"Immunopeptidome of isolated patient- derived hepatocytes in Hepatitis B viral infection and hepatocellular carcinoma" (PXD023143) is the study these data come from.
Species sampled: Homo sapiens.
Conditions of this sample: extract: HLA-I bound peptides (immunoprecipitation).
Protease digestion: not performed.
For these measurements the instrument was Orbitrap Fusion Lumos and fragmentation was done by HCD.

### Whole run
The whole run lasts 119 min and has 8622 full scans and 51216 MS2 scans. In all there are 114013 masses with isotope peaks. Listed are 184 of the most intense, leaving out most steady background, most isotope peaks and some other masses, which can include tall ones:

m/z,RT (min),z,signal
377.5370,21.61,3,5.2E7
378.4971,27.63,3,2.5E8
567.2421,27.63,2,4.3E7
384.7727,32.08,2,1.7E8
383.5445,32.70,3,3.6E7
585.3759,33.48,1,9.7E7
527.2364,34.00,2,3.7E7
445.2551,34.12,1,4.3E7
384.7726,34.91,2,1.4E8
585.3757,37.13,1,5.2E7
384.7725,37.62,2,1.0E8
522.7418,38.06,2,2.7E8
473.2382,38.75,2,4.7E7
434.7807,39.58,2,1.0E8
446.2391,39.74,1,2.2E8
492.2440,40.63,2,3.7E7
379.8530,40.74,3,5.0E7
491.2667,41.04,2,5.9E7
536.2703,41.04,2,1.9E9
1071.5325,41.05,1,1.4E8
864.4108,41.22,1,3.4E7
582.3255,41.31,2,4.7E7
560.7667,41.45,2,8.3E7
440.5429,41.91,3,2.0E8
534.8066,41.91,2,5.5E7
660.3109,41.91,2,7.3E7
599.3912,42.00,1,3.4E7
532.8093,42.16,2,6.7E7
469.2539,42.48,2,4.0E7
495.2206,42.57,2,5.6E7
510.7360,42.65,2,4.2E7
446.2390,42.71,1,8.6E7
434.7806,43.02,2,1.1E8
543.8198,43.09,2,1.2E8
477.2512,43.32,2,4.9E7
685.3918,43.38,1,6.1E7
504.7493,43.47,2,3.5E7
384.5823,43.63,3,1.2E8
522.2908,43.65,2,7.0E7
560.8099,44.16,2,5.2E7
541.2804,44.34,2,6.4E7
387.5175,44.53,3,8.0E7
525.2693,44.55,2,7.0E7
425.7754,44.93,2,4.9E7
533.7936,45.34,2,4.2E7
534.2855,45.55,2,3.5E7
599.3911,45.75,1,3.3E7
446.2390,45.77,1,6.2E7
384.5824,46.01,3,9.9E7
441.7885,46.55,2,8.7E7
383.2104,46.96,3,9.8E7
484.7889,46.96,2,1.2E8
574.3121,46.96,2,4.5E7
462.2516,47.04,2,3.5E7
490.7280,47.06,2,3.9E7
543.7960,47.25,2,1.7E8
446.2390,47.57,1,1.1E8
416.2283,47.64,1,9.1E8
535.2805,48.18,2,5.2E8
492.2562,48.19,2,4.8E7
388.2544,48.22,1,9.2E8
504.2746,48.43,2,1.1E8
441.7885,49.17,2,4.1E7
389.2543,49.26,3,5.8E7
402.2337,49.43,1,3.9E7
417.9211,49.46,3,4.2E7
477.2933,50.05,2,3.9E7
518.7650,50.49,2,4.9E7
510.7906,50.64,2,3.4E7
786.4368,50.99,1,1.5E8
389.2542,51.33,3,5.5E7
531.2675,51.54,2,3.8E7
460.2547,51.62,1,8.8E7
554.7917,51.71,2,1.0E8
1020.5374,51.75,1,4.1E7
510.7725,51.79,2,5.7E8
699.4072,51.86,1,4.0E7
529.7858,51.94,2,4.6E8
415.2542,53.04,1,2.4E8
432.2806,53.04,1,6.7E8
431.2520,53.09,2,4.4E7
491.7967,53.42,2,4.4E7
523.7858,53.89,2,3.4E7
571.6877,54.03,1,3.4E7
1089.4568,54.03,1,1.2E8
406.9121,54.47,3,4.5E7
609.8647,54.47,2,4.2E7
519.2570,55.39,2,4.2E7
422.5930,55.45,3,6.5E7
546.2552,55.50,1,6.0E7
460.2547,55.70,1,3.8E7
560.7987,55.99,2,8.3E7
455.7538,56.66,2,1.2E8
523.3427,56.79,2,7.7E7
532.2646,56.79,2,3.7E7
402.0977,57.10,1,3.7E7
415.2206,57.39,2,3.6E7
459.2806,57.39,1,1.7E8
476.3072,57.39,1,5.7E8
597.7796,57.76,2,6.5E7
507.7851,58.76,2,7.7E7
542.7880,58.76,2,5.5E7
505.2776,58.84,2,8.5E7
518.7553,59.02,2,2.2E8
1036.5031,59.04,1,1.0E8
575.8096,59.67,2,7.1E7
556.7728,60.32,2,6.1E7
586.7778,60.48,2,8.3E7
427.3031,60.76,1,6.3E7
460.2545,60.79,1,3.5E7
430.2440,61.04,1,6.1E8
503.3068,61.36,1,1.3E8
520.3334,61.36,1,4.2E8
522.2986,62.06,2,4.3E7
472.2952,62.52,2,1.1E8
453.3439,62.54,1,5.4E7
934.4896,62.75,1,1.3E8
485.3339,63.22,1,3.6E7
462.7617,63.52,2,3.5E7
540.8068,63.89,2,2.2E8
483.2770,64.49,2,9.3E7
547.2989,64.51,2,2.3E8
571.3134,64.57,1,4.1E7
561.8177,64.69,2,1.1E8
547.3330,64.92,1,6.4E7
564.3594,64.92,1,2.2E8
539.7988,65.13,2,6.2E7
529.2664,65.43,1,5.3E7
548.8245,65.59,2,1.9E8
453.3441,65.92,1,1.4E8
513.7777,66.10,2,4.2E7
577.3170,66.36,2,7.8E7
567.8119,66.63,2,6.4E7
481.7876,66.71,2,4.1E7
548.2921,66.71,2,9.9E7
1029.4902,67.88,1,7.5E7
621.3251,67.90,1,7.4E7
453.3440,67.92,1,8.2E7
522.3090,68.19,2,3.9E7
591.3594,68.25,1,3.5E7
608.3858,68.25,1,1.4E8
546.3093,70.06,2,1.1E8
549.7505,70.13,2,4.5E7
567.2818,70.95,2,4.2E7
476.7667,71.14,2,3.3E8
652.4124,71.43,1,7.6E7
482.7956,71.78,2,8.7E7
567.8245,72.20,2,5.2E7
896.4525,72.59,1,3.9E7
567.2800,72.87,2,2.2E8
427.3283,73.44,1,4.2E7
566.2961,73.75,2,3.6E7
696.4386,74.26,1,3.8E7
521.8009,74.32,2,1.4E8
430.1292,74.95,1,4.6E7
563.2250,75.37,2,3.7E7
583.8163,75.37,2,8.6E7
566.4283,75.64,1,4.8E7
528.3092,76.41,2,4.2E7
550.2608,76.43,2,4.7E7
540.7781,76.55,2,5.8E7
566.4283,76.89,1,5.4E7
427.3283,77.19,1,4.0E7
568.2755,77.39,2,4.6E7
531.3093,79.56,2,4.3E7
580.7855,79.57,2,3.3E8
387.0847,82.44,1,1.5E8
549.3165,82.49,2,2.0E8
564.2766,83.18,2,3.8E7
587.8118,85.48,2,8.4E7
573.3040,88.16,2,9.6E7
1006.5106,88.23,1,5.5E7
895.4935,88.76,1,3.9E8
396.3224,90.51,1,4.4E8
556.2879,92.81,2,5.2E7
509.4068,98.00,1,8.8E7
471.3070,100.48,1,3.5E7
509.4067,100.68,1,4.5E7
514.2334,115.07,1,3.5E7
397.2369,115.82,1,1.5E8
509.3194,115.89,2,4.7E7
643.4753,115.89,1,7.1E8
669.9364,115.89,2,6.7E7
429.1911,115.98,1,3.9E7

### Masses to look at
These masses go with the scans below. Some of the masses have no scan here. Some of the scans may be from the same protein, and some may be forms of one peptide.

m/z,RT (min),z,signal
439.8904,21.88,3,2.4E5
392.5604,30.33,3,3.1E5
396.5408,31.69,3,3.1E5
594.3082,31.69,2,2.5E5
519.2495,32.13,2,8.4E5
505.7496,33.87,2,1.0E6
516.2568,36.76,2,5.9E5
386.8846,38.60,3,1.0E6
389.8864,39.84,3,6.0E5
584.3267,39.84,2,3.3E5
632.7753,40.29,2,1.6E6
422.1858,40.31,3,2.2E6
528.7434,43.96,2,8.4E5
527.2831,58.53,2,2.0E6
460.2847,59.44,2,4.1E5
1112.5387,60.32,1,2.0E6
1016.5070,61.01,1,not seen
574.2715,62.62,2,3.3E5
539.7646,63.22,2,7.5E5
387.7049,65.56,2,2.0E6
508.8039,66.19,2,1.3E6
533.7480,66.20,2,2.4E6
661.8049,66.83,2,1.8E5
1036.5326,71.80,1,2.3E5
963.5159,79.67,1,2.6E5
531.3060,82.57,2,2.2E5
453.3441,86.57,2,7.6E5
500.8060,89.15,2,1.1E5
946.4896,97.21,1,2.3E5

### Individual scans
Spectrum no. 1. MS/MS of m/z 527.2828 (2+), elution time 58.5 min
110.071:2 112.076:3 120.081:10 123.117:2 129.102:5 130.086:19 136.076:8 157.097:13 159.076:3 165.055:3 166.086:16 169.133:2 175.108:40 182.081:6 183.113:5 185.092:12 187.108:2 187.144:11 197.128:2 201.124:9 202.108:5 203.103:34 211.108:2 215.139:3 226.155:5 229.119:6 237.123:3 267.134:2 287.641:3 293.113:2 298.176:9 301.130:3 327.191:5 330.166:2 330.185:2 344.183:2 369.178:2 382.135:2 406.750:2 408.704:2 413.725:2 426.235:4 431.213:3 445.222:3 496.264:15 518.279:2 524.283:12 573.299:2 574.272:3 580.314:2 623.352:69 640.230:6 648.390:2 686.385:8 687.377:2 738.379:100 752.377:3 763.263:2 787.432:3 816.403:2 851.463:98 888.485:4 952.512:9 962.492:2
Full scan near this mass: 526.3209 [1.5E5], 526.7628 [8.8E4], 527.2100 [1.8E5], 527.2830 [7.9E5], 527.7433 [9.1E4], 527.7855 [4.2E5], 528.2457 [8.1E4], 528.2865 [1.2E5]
Proposed sequence: TTIDVRTTF - high, 99%
Assignments:
166.086  y1 +F
267.134  y2 +T
524.283  y4 +RT
623.352  y5 +V
738.379  y6 +D
851.463  y7 +I
426.235  y7^2+
952.512  y8 +T
203.103  b2 +TT
431.213  b4 +ID
686.385  b6 +VR
787.432  b7 +T
888.485  b8 +T
185.092  b2-H2O
298.176  b3-H2O
175.108  a2
518.279  precursor-H2O^2+
187.144  internal-TI-CO
197.128  internal-TI-H2O
201.124  internal-ID-CO
215.139  internal-TI
229.119  internal-ID
330.166  internal-TID
120.081  immonium F

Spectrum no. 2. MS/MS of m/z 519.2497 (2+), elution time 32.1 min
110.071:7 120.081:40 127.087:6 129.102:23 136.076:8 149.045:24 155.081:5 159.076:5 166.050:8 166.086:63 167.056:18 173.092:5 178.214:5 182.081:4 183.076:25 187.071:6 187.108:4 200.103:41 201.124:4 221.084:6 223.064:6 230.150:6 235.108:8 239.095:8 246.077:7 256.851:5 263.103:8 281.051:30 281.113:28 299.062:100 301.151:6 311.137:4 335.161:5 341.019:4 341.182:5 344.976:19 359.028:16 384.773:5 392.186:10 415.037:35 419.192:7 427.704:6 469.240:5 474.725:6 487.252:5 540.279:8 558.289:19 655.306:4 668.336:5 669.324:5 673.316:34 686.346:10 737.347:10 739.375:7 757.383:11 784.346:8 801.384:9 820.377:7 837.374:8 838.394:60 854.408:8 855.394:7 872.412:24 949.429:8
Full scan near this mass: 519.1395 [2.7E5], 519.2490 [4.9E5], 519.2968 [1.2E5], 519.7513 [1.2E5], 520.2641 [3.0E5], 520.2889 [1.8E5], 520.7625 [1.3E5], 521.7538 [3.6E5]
Proposed sequence: AQTKEQADF - high, 99%
Assignments:
166.086  y1 +F
281.113  y2 +D
737.347  y6
838.394  y7 +T
200.103  b2 +AQ
301.151  b3 +T
558.289  b5 +KE
686.346  b6 +Q
757.383  b7 +A
872.412  b8 +D
263.103  y2-H2O
820.377  y7-H2O
949.429  y8-NH3
474.725  y8-H2O^2+
183.076  b2-NH3
540.279  b5-H2O
668.336  b6-H2O
669.324  b6-NH3
335.161  b6-NH3^2+
739.375  b7-H2O
854.408  b8-H2O
427.704  b8-H2O^2+
159.076  internal-AD-CO
187.071  internal-AD
230.150  internal-TK
487.252  internal-QTKE
120.081  immonium F

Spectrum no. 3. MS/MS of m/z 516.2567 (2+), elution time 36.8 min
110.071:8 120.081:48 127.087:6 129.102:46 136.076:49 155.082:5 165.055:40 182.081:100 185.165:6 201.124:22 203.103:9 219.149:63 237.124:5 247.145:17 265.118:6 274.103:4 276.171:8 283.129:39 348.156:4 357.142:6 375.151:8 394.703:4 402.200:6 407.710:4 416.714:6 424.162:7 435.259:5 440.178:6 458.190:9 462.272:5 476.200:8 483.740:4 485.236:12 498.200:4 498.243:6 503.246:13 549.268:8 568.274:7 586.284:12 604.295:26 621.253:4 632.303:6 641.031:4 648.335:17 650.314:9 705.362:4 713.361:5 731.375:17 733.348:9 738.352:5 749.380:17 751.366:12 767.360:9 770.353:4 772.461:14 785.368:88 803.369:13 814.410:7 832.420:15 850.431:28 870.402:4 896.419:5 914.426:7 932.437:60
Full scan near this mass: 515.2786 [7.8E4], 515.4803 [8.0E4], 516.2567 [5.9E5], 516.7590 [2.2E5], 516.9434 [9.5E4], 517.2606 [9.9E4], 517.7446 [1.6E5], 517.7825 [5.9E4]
Proposed sequence: VFKSGETTY - high, 99%
Assignments:
182.081  y1 +Y
283.129  y2 +T
785.368  y7
932.437  y8 +F
247.145  b2 +VF
462.272  b4 +KS
648.335  b6 +GE
749.380  b7 +T
850.431  b8 +T
265.118  y2-H2O
767.360  y7-H2O
914.426  y8-H2O
731.375  b7-H2O
832.420  b8-H2O
416.714  b8-H2O^2+
219.149  a2
203.103  internal-TT
274.103  internal-SGE
276.171  internal-FK
375.151  internal-SGET
402.200  internal-KSGE
120.081  immonium F
136.076  immonium Y

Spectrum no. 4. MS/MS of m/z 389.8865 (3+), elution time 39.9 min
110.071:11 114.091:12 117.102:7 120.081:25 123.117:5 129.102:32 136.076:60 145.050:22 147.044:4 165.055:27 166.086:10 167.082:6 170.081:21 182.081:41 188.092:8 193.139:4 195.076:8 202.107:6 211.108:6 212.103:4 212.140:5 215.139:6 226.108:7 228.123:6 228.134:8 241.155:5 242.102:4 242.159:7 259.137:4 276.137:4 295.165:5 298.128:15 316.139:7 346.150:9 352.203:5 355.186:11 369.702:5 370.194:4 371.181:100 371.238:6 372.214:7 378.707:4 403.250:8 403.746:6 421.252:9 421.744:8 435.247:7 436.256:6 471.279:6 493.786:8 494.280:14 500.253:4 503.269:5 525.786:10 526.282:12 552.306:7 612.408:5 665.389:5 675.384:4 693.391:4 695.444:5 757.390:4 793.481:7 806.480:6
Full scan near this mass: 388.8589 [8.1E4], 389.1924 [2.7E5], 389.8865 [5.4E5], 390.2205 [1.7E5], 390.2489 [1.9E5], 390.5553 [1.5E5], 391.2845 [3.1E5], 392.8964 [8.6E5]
Proposed sequence: VQM[+15.9949]KIKELY - high, 99%
Assignments:
182.081  y1 +Y
295.165  y2 +L
552.306  y4 +KE
665.389  y5 +I
793.481  y6 +K
228.134  b2 +VQ
503.269  b4 +M[+15.9949]K
493.786  b8^2+
525.786  y8-H2O^2+
526.282  y8-NH3^2+
211.108  b2-NH3
136.076  immonium Y

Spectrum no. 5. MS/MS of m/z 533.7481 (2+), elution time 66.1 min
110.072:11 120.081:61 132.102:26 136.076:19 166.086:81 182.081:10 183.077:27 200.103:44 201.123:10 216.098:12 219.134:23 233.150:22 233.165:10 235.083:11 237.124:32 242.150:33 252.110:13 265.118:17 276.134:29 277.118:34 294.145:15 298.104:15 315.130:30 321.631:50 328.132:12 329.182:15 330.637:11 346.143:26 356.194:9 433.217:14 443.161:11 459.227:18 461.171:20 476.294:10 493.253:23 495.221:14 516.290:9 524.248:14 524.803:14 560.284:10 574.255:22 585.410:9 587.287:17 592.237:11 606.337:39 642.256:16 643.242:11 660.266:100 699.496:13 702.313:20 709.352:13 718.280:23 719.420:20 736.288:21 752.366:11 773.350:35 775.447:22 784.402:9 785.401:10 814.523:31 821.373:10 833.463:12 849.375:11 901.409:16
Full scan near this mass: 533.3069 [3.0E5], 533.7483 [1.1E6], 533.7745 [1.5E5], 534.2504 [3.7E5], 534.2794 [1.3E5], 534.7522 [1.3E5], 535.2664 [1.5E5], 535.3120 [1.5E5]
Proposed sequence: AQDPTM[+15.9949]LQF - high, 99%
Assignments:
166.086  y1 +F
294.145  y2 +Q
752.366  y6
200.103  b2 +AQ
315.130  b3 +D
660.266  b6 +PTM[+15.9949]
773.350  b7 +L
901.409  b8 +Q
276.134  y2-H2O
277.118  y2-NH3
849.375  y7-H2O
183.077  b2-NH3
298.104  b3-NH3
495.221  b5-H2O
642.256  b6-H2O
643.242  b6-NH3
709.352  b7-CH4SO
328.132  internal-PTM[+15.9949]-H2O
346.143  internal-PTM[+15.9949]
459.227  internal-PTM[+15.9949]L
461.171  internal-DPTM[+15.9949]
587.287  internal-PTM[+15.9949]LQ
120.081  immonium F

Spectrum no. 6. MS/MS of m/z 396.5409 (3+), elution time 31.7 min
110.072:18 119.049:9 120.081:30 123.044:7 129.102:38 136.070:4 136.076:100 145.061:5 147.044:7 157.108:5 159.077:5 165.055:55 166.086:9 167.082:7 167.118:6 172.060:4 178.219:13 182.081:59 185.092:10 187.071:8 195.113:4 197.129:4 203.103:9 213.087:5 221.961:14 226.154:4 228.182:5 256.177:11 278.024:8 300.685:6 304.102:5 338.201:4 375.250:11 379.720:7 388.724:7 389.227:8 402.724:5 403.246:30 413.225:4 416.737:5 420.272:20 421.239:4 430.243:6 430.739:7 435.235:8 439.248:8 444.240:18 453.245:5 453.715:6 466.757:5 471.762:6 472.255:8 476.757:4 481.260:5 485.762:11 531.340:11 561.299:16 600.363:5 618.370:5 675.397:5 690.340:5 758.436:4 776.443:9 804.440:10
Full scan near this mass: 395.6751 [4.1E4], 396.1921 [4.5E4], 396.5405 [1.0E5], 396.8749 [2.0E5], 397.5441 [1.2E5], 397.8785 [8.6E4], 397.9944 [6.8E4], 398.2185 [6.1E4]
Against scan 3, the neutral mass is about 156.10 Da heavier. Recurring here: that scan's y1. Shifted by that mass: that scan's b2 to 403.246 (b3 here), b4 to 618.370 (b5 here), b6 to 804.440 (b7 here).
Proposed sequence: RVFKSGETTY - high, 99%
Assignments:
182.081  y1 +Y
256.177  b2 +RV
403.246  b3 +F
531.340  b4 +K
618.370  b5 +S
675.397  b6 +G
338.201  b6^2+
804.440  b7 +E
402.724  b7^2+
453.245  b8^2+ +T
120.081  b2-NH3^2+
600.363  b5-H2O
300.685  b5-H2O^2+
444.240  b8-H2O^2+
228.182  a2
375.250  a3
776.443  a7
145.061  internal-SG
159.077  internal-GE-CO
185.092  internal-TT-H2O
187.071  internal-GE
203.103  internal-TT
136.076  immonium Y

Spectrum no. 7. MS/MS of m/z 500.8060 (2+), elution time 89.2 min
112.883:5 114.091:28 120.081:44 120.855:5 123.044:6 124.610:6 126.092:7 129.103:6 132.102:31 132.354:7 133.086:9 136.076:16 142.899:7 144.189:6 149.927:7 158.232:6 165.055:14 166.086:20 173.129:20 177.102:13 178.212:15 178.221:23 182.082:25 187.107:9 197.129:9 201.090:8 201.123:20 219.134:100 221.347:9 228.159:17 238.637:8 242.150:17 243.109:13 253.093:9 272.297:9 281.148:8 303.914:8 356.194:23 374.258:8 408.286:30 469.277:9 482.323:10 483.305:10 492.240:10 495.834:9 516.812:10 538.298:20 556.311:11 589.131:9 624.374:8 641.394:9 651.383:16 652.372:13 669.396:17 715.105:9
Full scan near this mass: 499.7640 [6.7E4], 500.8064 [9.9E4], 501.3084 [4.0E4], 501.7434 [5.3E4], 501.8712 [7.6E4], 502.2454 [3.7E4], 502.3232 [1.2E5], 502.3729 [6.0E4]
Proposed sequence: IQNLSLISL - fairly high, 85% or LQNLSLLSL - very low, 15%
I/L variants: identical fragment masses.
Assignments (first sequence):
132.102  y1 +L
219.134  y2 +S
242.150  b2 +IQ
356.194  b3 +N
469.277  b4 +L
556.311  b5 +S
669.396  b6 +L
114.091  y1-H2O
201.123  y2-H2O
538.298  b5-H2O
651.383  b6-H2O
652.372  b6-NH3

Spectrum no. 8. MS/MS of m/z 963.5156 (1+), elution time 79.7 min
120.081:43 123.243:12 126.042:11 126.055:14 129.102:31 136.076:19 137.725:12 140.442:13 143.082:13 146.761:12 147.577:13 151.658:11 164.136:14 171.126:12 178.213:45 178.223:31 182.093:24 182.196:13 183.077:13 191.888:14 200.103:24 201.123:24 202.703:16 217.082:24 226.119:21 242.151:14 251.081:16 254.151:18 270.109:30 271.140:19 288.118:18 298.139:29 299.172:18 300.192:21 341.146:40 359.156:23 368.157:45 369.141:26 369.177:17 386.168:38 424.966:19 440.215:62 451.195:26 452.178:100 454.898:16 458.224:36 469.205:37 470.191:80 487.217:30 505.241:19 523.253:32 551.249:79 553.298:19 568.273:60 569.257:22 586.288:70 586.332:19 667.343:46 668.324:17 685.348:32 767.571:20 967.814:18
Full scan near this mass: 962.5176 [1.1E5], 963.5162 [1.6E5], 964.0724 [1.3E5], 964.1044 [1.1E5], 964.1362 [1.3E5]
Proposed sequence: QAADTVVIF - high, 99%
Assignments:
200.103  b2 +QA
271.140  b3 +A
386.168  b4 +D
487.217  b5 +T
586.288  b6 +V
685.348  b7 +V
368.157  b4-H2O
369.141  b4-NH3
469.205  b5-H2O
470.191  b5-NH3
568.273  b6-H2O
569.257  b6-NH3
667.343  b7-H2O
668.324  b7-NH3
270.109  internal-ADT-H2O
288.118  internal-ADT
300.192  internal-TVV
359.156  internal-AADT
120.081  immonium F

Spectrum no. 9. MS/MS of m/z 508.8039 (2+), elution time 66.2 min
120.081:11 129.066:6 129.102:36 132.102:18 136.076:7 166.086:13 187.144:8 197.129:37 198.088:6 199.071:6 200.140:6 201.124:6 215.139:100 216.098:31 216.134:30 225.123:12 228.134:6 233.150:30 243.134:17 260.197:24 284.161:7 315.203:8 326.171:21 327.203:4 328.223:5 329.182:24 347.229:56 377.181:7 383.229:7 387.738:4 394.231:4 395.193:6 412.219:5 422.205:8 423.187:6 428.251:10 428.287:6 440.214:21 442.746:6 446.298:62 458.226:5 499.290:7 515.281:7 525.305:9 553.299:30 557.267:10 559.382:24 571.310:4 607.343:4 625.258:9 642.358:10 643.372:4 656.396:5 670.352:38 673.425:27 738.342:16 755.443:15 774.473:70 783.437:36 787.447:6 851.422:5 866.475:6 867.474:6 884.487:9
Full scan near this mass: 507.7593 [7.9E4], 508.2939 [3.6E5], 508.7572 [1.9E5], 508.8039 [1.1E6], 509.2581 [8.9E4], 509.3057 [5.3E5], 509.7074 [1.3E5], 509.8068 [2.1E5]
Proposed sequence: EITNIVSKL - high, 99%
Assignments:
132.102  y1 +L
260.197  y2 +K
347.229  y3 +S
446.298  y4 +V
559.382  y5 +I
673.425  y6 +N
774.473  y7 +T
387.738  y7^2+
243.134  b2 +EI
458.226  b4 +TN
571.310  b5 +I
428.287  y4-H2O
656.396  y6-NH3
225.123  b2-H2O
326.171  b3-H2O
440.214  b4-H2O
553.299  b5-H2O
215.139  a2
198.088  internal-TN-H2O
200.140  internal-NI-CO
216.098  internal-TN
216.134  internal-SK
228.134  internal-NI
315.203  internal-VSK
327.203  internal-NIV
329.182  internal-ITN
428.251  internal-TNIV

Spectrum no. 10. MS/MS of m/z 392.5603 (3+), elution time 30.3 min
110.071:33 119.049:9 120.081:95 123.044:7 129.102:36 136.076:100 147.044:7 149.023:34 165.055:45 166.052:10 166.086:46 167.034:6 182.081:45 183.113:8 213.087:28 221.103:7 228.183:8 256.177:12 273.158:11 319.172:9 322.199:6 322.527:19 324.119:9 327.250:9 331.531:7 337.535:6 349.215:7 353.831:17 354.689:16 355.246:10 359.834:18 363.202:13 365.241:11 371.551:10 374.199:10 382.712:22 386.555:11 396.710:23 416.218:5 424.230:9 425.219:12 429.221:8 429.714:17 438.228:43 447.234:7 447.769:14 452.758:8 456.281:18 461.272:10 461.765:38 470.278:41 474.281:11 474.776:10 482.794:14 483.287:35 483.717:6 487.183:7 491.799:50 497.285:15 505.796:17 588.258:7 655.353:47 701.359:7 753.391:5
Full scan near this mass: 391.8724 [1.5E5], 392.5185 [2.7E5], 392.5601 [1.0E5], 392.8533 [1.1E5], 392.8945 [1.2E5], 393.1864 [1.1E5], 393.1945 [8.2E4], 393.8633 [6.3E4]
Proposed sequence: QQRKRLEAF - fairly high, 90%
Assignments:
166.086  y1 +F
349.215  b5^2+
470.278  b7^2+ +LE
505.796  b8^2+ +A
461.272  b7-H2O^2+
461.765  b7-NH3^2+
497.285  b8-NH3^2+
386.555  precursor-H2O^3+
120.081  immonium F

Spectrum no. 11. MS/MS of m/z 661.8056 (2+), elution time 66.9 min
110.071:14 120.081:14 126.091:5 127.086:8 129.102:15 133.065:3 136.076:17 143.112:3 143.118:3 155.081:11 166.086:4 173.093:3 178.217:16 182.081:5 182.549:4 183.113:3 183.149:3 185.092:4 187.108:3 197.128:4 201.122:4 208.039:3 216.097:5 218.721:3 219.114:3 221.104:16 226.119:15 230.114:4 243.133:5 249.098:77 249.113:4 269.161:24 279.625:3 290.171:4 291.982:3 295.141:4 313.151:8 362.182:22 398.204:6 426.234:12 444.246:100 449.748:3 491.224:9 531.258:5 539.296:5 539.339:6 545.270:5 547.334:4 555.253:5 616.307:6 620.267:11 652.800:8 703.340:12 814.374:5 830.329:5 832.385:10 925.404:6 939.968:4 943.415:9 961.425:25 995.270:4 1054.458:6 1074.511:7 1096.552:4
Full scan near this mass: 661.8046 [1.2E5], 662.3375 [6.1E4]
Proposed sequence: [-17.0265]-QHIEESFAEHL - high, 99%
Assignments:
269.161  y2 +HL
398.204  y3 +E
616.307  y5 +FA
703.340  y6 +S
832.385  y7 +E
961.425  y8 +E
1074.511  y9 +I
249.098  b2 +[-17.0265]-QH
362.182  b3 +I
491.224  b4 +E
620.267  b5 +E
925.404  b8 +SFA
814.374  y7-H2O
943.415  y8-H2O
221.104  a2
652.800  precursor-H2O^2+
219.114  internal-FA
243.133  internal-IE
110.071  immonium H
120.081  immonium F

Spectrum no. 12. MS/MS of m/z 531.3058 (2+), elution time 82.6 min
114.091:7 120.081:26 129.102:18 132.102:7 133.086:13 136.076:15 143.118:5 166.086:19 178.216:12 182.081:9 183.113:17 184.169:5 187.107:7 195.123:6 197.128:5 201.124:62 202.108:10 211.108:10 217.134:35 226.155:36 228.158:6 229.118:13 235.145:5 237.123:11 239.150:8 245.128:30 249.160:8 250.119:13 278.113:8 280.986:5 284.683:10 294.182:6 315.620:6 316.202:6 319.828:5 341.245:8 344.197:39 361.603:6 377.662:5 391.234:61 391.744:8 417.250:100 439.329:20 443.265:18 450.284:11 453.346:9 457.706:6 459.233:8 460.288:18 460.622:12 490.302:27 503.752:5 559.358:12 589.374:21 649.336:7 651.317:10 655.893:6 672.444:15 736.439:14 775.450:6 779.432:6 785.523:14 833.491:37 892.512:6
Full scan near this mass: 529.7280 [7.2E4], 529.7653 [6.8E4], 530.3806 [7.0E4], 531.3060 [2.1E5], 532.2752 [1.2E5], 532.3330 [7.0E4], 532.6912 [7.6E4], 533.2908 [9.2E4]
Proposed sequence: EVPFVVPKF - high, 99%
Assignments:
166.086  y1 +F
294.182  y2 +K
391.234  y3 +P
490.302  y4 +V
589.374  y5 +V
736.439  y6 +F
833.491  y7 +P
417.250  y7^2+
229.118  b2 +EV
211.108  b2-H2O
201.124  a2
197.128  internal-VP
217.134  internal-PF-CO
226.155  internal-PK
245.128  internal-PF
344.197  internal-VPF
443.265  internal-VPFV
120.081  immonium F

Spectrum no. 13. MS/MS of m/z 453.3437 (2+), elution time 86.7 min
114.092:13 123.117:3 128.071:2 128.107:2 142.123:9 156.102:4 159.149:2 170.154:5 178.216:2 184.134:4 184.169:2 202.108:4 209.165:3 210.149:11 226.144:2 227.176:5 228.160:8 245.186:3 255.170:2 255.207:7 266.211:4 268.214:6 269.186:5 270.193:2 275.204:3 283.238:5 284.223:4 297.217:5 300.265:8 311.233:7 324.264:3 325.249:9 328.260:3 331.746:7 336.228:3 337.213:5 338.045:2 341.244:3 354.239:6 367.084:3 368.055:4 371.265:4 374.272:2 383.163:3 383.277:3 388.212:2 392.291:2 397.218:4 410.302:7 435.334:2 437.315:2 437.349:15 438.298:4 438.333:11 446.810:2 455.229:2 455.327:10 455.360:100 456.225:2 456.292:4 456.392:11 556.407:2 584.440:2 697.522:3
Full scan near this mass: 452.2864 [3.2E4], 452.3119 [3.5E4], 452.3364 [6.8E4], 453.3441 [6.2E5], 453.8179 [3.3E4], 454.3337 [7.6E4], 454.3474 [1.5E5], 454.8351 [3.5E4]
Proposed sequence: no peptide assigned

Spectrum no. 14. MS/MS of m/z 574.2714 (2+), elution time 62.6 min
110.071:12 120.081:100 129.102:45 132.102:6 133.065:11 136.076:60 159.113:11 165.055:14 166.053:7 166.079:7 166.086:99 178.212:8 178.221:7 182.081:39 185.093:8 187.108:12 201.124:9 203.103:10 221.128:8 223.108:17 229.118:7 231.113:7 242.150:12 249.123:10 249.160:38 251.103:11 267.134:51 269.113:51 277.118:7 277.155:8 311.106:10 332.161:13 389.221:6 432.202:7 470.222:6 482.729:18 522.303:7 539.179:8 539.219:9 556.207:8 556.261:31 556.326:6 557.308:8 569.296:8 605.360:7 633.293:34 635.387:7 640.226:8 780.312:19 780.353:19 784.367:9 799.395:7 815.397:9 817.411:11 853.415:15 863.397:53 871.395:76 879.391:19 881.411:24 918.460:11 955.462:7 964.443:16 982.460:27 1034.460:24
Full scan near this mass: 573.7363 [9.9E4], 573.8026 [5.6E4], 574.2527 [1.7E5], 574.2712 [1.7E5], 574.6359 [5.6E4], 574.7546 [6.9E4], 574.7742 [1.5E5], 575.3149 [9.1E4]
Proposed sequence: KIM[+15.9949]EDFTTF - high, 99%
Assignments:
166.086  y1 +F
267.134  y2 +T
389.221  b3 +KIM[+15.9949]
633.293  b5 +ED
780.353  b6 +F
881.411  b7 +T
982.460  b8 +T
249.123  y2-H2O
569.296  b5-CH4SO
817.411  b7-CH4SO
863.397  b7-H2O
432.202  b7-H2O^2+
918.460  b8-CH4SO
964.443  b8-H2O
482.729  b8-H2O^2+
853.415  a7
539.179  internal-M[+15.9949]EDF
120.081  immonium F

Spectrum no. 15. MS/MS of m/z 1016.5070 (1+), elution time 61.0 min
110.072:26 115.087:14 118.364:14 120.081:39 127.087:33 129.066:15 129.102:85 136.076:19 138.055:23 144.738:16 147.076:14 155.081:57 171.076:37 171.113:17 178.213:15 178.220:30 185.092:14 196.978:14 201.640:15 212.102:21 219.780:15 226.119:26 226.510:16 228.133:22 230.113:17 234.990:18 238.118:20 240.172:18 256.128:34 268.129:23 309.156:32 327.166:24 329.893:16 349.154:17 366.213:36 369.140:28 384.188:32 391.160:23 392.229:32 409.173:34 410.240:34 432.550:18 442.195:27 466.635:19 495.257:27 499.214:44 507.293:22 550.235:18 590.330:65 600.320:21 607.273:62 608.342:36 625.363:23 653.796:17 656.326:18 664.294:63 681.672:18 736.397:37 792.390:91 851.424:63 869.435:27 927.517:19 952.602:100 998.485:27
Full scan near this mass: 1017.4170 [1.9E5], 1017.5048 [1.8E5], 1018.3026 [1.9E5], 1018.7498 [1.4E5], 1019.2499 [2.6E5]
Proposed sequence: [-17.0265]-QIKGPTQDF - high, 99%
Assignments:
409.173  y3 +QDF
607.273  y5 +PT
664.294  y6 +G
792.390  y7 +K
410.240  b4
507.293  b5 +P
608.342  b6 +T
736.397  b7 +Q
851.424  b8 +D
391.160  y3-H2O
392.229  b4-H2O
590.330  b6-H2O
238.118  internal-GPT-H2O
256.128  internal-GPT
309.156  internal-PTQ-H2O
327.166  internal-PTQ
384.188  internal-GPTQ
442.195  internal-PTQD
120.081  immonium F

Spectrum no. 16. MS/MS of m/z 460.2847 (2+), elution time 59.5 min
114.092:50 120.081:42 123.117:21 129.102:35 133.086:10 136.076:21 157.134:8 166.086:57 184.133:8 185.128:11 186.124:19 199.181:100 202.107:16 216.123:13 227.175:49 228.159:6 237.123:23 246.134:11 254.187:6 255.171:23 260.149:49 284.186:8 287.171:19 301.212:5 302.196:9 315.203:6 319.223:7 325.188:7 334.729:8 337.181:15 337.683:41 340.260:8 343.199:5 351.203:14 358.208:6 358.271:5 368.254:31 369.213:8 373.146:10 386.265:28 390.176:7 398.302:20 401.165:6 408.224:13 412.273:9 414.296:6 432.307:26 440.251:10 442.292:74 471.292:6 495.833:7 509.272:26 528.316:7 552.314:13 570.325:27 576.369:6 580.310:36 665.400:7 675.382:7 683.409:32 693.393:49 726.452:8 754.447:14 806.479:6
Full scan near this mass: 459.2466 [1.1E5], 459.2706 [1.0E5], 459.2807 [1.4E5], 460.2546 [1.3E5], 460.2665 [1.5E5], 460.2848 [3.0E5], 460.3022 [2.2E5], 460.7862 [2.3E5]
Proposed sequence: IIIATGKGF - high, 99%
Assignments:
166.086  y1 +F
351.203  y3 +KG
408.224  y4 +G
509.272  y5 +T
580.310  y6 +A
693.393  y7 +I
806.479  y8 +I
227.175  b2 +II
340.260  b3 +I
246.134  y5-H2O^2+
675.382  y7-H2O
199.181  a2
287.171  internal-TGK
343.199  internal-IATG
358.208  internal-ATGK
120.081  immonium F
Probably co-isolated: KVSPGTLAF, 2+, precursor 460.27. Ions: y2 237.123, b3 315.203, b6 570.325, b7 683.409, b8 754.447

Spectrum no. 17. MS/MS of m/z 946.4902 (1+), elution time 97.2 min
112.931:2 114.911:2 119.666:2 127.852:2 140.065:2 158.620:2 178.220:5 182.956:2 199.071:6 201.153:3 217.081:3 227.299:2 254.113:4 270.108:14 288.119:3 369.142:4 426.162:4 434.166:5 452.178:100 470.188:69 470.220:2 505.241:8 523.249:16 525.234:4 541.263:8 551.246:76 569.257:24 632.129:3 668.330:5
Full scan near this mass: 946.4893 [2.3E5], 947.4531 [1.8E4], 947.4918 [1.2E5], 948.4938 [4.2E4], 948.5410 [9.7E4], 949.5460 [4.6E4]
Against scan 8, the neutral mass is about 17.03 Da lighter. Moved by the same mass: that scan's b3 to 254.113, b4 to 369.142, b5 to 470.188, b6 to 569.257, b7 to 668.330.
Proposed sequence: [-17.0265]-QAADTVVIF - high, 99%
Assignments:
254.113  b3 +[-17.0265]-QAA
369.142  b4 +D
470.188  b5 +T
569.257  b6 +V
668.330  b7 +V
452.178  b5-H2O
551.246  b6-H2O
541.263  a6
199.071  internal-DT-H2O
217.081  internal-DT
270.108  internal-ADT-H2O
288.119  internal-ADT

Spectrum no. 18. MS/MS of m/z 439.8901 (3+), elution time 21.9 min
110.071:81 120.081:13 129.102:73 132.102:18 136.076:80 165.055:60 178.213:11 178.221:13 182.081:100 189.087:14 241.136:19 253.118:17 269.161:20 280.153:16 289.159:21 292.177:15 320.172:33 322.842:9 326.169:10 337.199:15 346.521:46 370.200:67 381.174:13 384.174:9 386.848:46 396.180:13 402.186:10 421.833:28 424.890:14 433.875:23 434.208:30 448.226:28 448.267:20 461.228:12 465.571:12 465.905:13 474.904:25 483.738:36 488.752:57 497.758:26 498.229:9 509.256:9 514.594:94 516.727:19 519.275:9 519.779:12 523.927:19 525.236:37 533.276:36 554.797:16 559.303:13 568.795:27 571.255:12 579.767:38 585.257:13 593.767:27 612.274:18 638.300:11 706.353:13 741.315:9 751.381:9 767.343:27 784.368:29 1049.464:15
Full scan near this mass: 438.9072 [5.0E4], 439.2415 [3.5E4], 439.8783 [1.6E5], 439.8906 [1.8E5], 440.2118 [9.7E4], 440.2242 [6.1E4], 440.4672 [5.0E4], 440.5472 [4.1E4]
Proposed sequence: SQRHEEKVAAY - high, 99%
Assignments:
182.081  y1 +Y
253.118  y2 +A
509.256  b4
638.300  b5 +E
767.343  b6 +E
384.174  b6^2+
448.226  b7^2+ +K
497.758  b8^2+ +V
533.276  b9^2+ +A
568.795  b10^2+ +A
488.752  b8-H2O^2+
110.071  immonium H
136.076  immonium Y
Probably co-isolated: RYKEENNDHL, 3+, precursor 439.88. Ions: y1 132.102, y2 269.161, b2 320.172, b3 448.267, y4 498.229, y5 612.274, b5 706.353, y6 741.315, b8 1049.464

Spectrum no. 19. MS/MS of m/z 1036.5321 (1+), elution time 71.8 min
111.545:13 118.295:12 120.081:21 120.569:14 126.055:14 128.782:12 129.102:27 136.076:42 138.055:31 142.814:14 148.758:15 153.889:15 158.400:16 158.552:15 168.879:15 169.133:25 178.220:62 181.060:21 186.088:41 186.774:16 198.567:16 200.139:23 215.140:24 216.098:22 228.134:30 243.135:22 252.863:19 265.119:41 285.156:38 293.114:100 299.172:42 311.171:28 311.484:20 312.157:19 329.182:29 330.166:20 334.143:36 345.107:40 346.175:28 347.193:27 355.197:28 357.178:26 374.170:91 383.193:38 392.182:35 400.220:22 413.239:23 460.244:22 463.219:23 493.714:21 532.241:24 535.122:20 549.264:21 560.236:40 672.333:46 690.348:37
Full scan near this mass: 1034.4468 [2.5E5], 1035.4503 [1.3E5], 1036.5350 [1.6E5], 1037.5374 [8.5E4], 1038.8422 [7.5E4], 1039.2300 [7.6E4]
Proposed sequence: EYVANLTNL - high, 98%
Assignments:
347.193  y3 +TNL
293.114  b2 +EY
392.182  b3 +V
463.219  b4 +A
690.348  b6 +NL
228.134  y2-H2O
329.182  y3-H2O
560.236  b5-NH3
672.333  b6-H2O
265.119  a2
285.156  internal-VAN
299.172  internal-ANL
400.220  internal-ANLT
136.076  immonium Y

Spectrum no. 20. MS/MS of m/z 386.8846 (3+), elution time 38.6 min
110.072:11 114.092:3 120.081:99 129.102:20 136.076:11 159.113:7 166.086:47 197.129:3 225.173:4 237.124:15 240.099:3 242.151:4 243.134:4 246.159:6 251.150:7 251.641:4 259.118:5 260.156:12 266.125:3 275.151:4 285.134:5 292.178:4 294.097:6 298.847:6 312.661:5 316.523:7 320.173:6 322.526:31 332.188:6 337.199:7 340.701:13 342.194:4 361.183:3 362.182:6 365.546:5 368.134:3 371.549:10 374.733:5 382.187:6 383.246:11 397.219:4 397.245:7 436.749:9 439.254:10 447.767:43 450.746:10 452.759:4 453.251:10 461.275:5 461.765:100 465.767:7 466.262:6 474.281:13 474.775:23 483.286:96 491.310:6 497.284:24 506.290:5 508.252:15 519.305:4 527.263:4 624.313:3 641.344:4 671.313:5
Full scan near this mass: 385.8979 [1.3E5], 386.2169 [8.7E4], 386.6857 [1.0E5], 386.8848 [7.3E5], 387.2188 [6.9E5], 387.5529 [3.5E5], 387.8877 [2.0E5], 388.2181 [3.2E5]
Compared with scan 10, the neutral mass is about 17.03 Da lighter. Shared peaks include that scan's y1. Moved by the same mass, divided by the ion's charge: that scan's b5^2+ to 340.701, b7^2+ to 461.765, b8^2+ to 497.284.
Proposed sequence: [-17.0265]-QQRKRLEAF - high, 99%
Assignments:
166.086  y1 +F
237.124  y2 +A
240.099  b2 +[-17.0265]-QQ
340.701  b5^2+ +RKR
397.245  b6^2+ +L
461.765  b7^2+ +E
497.284  b8^2+ +A
332.188  b5-NH3^2+
452.759  b7-H2O^2+
453.251  b7-NH3^2+
120.081  immonium F

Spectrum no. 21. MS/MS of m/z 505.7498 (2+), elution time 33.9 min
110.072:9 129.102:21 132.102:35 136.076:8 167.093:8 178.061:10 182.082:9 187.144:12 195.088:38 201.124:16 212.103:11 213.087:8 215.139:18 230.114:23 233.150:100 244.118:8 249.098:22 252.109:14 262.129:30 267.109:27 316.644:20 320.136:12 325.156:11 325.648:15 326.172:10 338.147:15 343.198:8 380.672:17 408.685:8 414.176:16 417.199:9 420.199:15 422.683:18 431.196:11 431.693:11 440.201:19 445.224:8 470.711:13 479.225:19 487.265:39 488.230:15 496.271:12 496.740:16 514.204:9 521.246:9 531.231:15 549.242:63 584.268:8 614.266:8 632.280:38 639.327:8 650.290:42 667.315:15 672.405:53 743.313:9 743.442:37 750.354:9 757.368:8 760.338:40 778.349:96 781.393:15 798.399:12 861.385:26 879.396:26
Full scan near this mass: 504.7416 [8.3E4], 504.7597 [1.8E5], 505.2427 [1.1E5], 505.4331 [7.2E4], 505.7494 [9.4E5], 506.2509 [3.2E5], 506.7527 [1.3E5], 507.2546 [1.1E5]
Proposed sequence: GHGPAETQTL - high, 99%
Assignments:
132.102  y1 +L
233.150  y2 +T
195.088  b2 +GH
252.109  b3 +G
420.199  b5 +PA
549.242  b6 +E
650.290  b7 +T
325.648  b7^2+
778.349  b8 +Q
879.396  b9 +T
440.201  b9^2+
215.139  y2-H2O
343.198  y3-H2O
798.399  y8-H2O
531.231  b6-H2O
632.280  b7-H2O
316.644  b7-H2O^2+
760.338  b8-H2O
380.672  b8-H2O^2+
861.385  b9-H2O
431.196  b9-H2O^2+
431.693  b9-NH3^2+
167.093  a2
521.246  a6
750.354  a8
496.740  precursor-H2O^2+
212.103  internal-TQ-H2O
230.114  internal-TQ
110.072  immonium H

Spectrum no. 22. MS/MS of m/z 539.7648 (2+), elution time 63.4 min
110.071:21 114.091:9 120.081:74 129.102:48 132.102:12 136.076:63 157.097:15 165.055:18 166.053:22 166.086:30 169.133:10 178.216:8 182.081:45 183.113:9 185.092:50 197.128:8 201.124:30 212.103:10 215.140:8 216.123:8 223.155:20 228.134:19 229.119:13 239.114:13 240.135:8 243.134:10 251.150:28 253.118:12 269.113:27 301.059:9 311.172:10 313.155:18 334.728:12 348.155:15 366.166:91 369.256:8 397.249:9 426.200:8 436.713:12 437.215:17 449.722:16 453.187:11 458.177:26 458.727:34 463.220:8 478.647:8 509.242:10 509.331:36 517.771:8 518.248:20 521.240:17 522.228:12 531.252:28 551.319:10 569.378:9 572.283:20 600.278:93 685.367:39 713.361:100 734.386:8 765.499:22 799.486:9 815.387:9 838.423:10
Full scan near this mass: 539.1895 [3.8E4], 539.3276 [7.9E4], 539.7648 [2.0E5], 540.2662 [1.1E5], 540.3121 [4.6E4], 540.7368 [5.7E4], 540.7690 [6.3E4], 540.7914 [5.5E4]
Proposed sequence: HIADYLPSY - high, 99%
Assignments:
182.081  y1 +Y
269.113  y2 +S
366.166  y3 +P
251.150  b2 +HI
437.215  b4 +AD
600.278  b5 +Y
713.361  b6 +L
348.155  y3-H2O
223.155  a2
572.283  a5
685.367  a6
531.252  precursor-NH3^2+
463.220  internal-IADY
110.071  immonium H
136.076  immonium Y

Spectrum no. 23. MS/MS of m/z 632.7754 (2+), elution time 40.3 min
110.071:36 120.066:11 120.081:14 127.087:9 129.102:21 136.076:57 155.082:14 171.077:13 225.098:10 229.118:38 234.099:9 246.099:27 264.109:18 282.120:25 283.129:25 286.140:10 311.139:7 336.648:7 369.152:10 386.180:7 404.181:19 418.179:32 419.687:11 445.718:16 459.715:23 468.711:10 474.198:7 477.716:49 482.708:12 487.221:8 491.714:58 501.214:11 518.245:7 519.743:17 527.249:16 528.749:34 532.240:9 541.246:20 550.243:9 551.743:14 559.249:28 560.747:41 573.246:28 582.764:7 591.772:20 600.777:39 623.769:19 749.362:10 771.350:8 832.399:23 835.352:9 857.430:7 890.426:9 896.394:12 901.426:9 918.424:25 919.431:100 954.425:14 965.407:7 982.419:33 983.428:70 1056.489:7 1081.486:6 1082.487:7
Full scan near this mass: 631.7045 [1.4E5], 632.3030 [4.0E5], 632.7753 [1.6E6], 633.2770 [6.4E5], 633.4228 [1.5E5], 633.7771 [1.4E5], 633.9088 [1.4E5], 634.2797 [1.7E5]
Proposed sequence: GSHSM[+15.9949]RYFYT - high, 99%
Assignments:
120.066  y1 +T
283.129  y2 +Y
749.362  y5 +RYF
896.394  y6 +M[+15.9949]
983.428  y7 +S
560.747  y8^2+ +H
282.120  b3 +GSH
369.152  b4 +S
336.648  b6^2+ +M[+15.9949]R
835.352  b7 +Y
418.179  b7^2+
982.419  b8 +F
491.714  b8^2+
573.246  b9^2+ +Y
832.399  y6-CH4SO
919.431  y7-CH4SO
1056.489  y8-CH4SO
528.749  y8-CH4SO^2+
551.743  y8-H2O^2+
264.109  b3-H2O
771.350  b7-CH4SO
918.424  b8-CH4SO
482.708  b8-H2O^2+
1081.486  b9-CH4SO
954.425  a8
600.777  precursor-CH4SO^2+
623.769  precursor-H2O^2+
225.098  internal-SH
311.139  internal-YF
110.071  immonium H
120.081  immonium F
136.076  immonium Y
1082.487  b9-CH4SO isotope

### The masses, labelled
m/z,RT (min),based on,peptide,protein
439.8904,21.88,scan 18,SQRHEEKVAAY,MYH9
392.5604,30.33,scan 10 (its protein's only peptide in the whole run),QQRKRLEAF,MAP2K1 (rests on one peptide)
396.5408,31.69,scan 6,RVFKSGETTY,UBR1
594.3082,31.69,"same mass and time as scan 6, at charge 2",RVFKSGETTY,UBR1
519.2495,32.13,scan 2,AQTKEQADF,MYH9 (or a close relative)
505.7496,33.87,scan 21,GHGPAETQTL,HAVCR2
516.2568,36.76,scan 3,VFKSGETTY,UBR1
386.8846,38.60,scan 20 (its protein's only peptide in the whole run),[-17.0265]-QQRKRLEAF,MAP2K1 (rests on one peptide)
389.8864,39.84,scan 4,VQM[+15.9949]KIKELY,PIAS1 (or a close relative)
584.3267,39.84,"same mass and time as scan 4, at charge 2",VQM[+15.9949]KIKELY,PIAS1 (or a close relative)
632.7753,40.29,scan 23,GSHSM[+15.9949]RYFYT,HLA-B
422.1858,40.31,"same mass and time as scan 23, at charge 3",GSHSM[+15.9949]RYFYT,HLA-B
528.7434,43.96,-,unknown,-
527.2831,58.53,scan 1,TTIDVRTTF,DDX60
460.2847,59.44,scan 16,IIIATGKGF,FAR2
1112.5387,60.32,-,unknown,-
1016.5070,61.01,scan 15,[-17.0265]-QIKGPTQDF,PZP
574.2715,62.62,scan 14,KIM[+15.9949]EDFTTF,DDX60
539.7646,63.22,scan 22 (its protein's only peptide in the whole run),HIADYLPSY,SLC27A2 (rests on one peptide)
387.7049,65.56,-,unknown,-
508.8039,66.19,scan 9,EITNIVSKL,PZP
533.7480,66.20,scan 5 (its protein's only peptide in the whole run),AQDPTM[+15.9949]LQF,CGN (rests on one peptide)
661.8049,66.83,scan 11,[-17.0265]-QHIEESFAEHL,SMARCA2
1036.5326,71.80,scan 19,EYVANLTNL,SMARCA2
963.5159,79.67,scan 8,QAADTVVIF,SMARCA2
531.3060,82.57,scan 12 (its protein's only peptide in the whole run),EVPFVVPKF,TC2N (rests on one peptide)
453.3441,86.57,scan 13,unknown,-
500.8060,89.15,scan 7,IQNLSLISL,HAVCR2 (or a close relative)
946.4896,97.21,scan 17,[-17.0265]-QAADTVVIF,SMARCA2

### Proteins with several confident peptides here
- Scans 1 and 14: 2 peptides of Probable ATP-dependent RNA helicase DDX60 (DDX60, Q8IY21). These scans cover residues 115-123 and 1531-1539 of its 1712 residues.
- Scans 2 and 18: 2 peptides of Myosin-9 (MYH9, P35579). These scans cover residues 404-412 and 1398-1408 of its 1960 residues. 1 of the peptides could also come from a close relative.
- Scans 3 and 6: 2 peptides of E3 ubiquitin-protein ligase UBR1 (UBR1, Q8IWV7). These scans cover residues 101-110 of its 1749 residues.
- Scans 7 and 21: 2 peptides of Hepatitis A virus cellular receptor 2 (HAVCR2, Q8TDQ0). These scans cover residues 156-165 and 234-242 of its 301 residues. 1 of the peptides could also come from a close relative.
- Scans 8, 11, 17 and 19: 3 peptides of SWI/SNF-related matrix-associated actin-dependent regulator of chromatin subfamily A member 2 (SMARCA2, P51531). These scans cover residues 535-543, 1023-1033 and 1136-1144 of its 1590 residues.
- Scans 9 and 15: 2 peptides of Pregnancy zone protein (PZP, P20742). These scans cover residues 105-113 and 338-346 of its 1482 residues.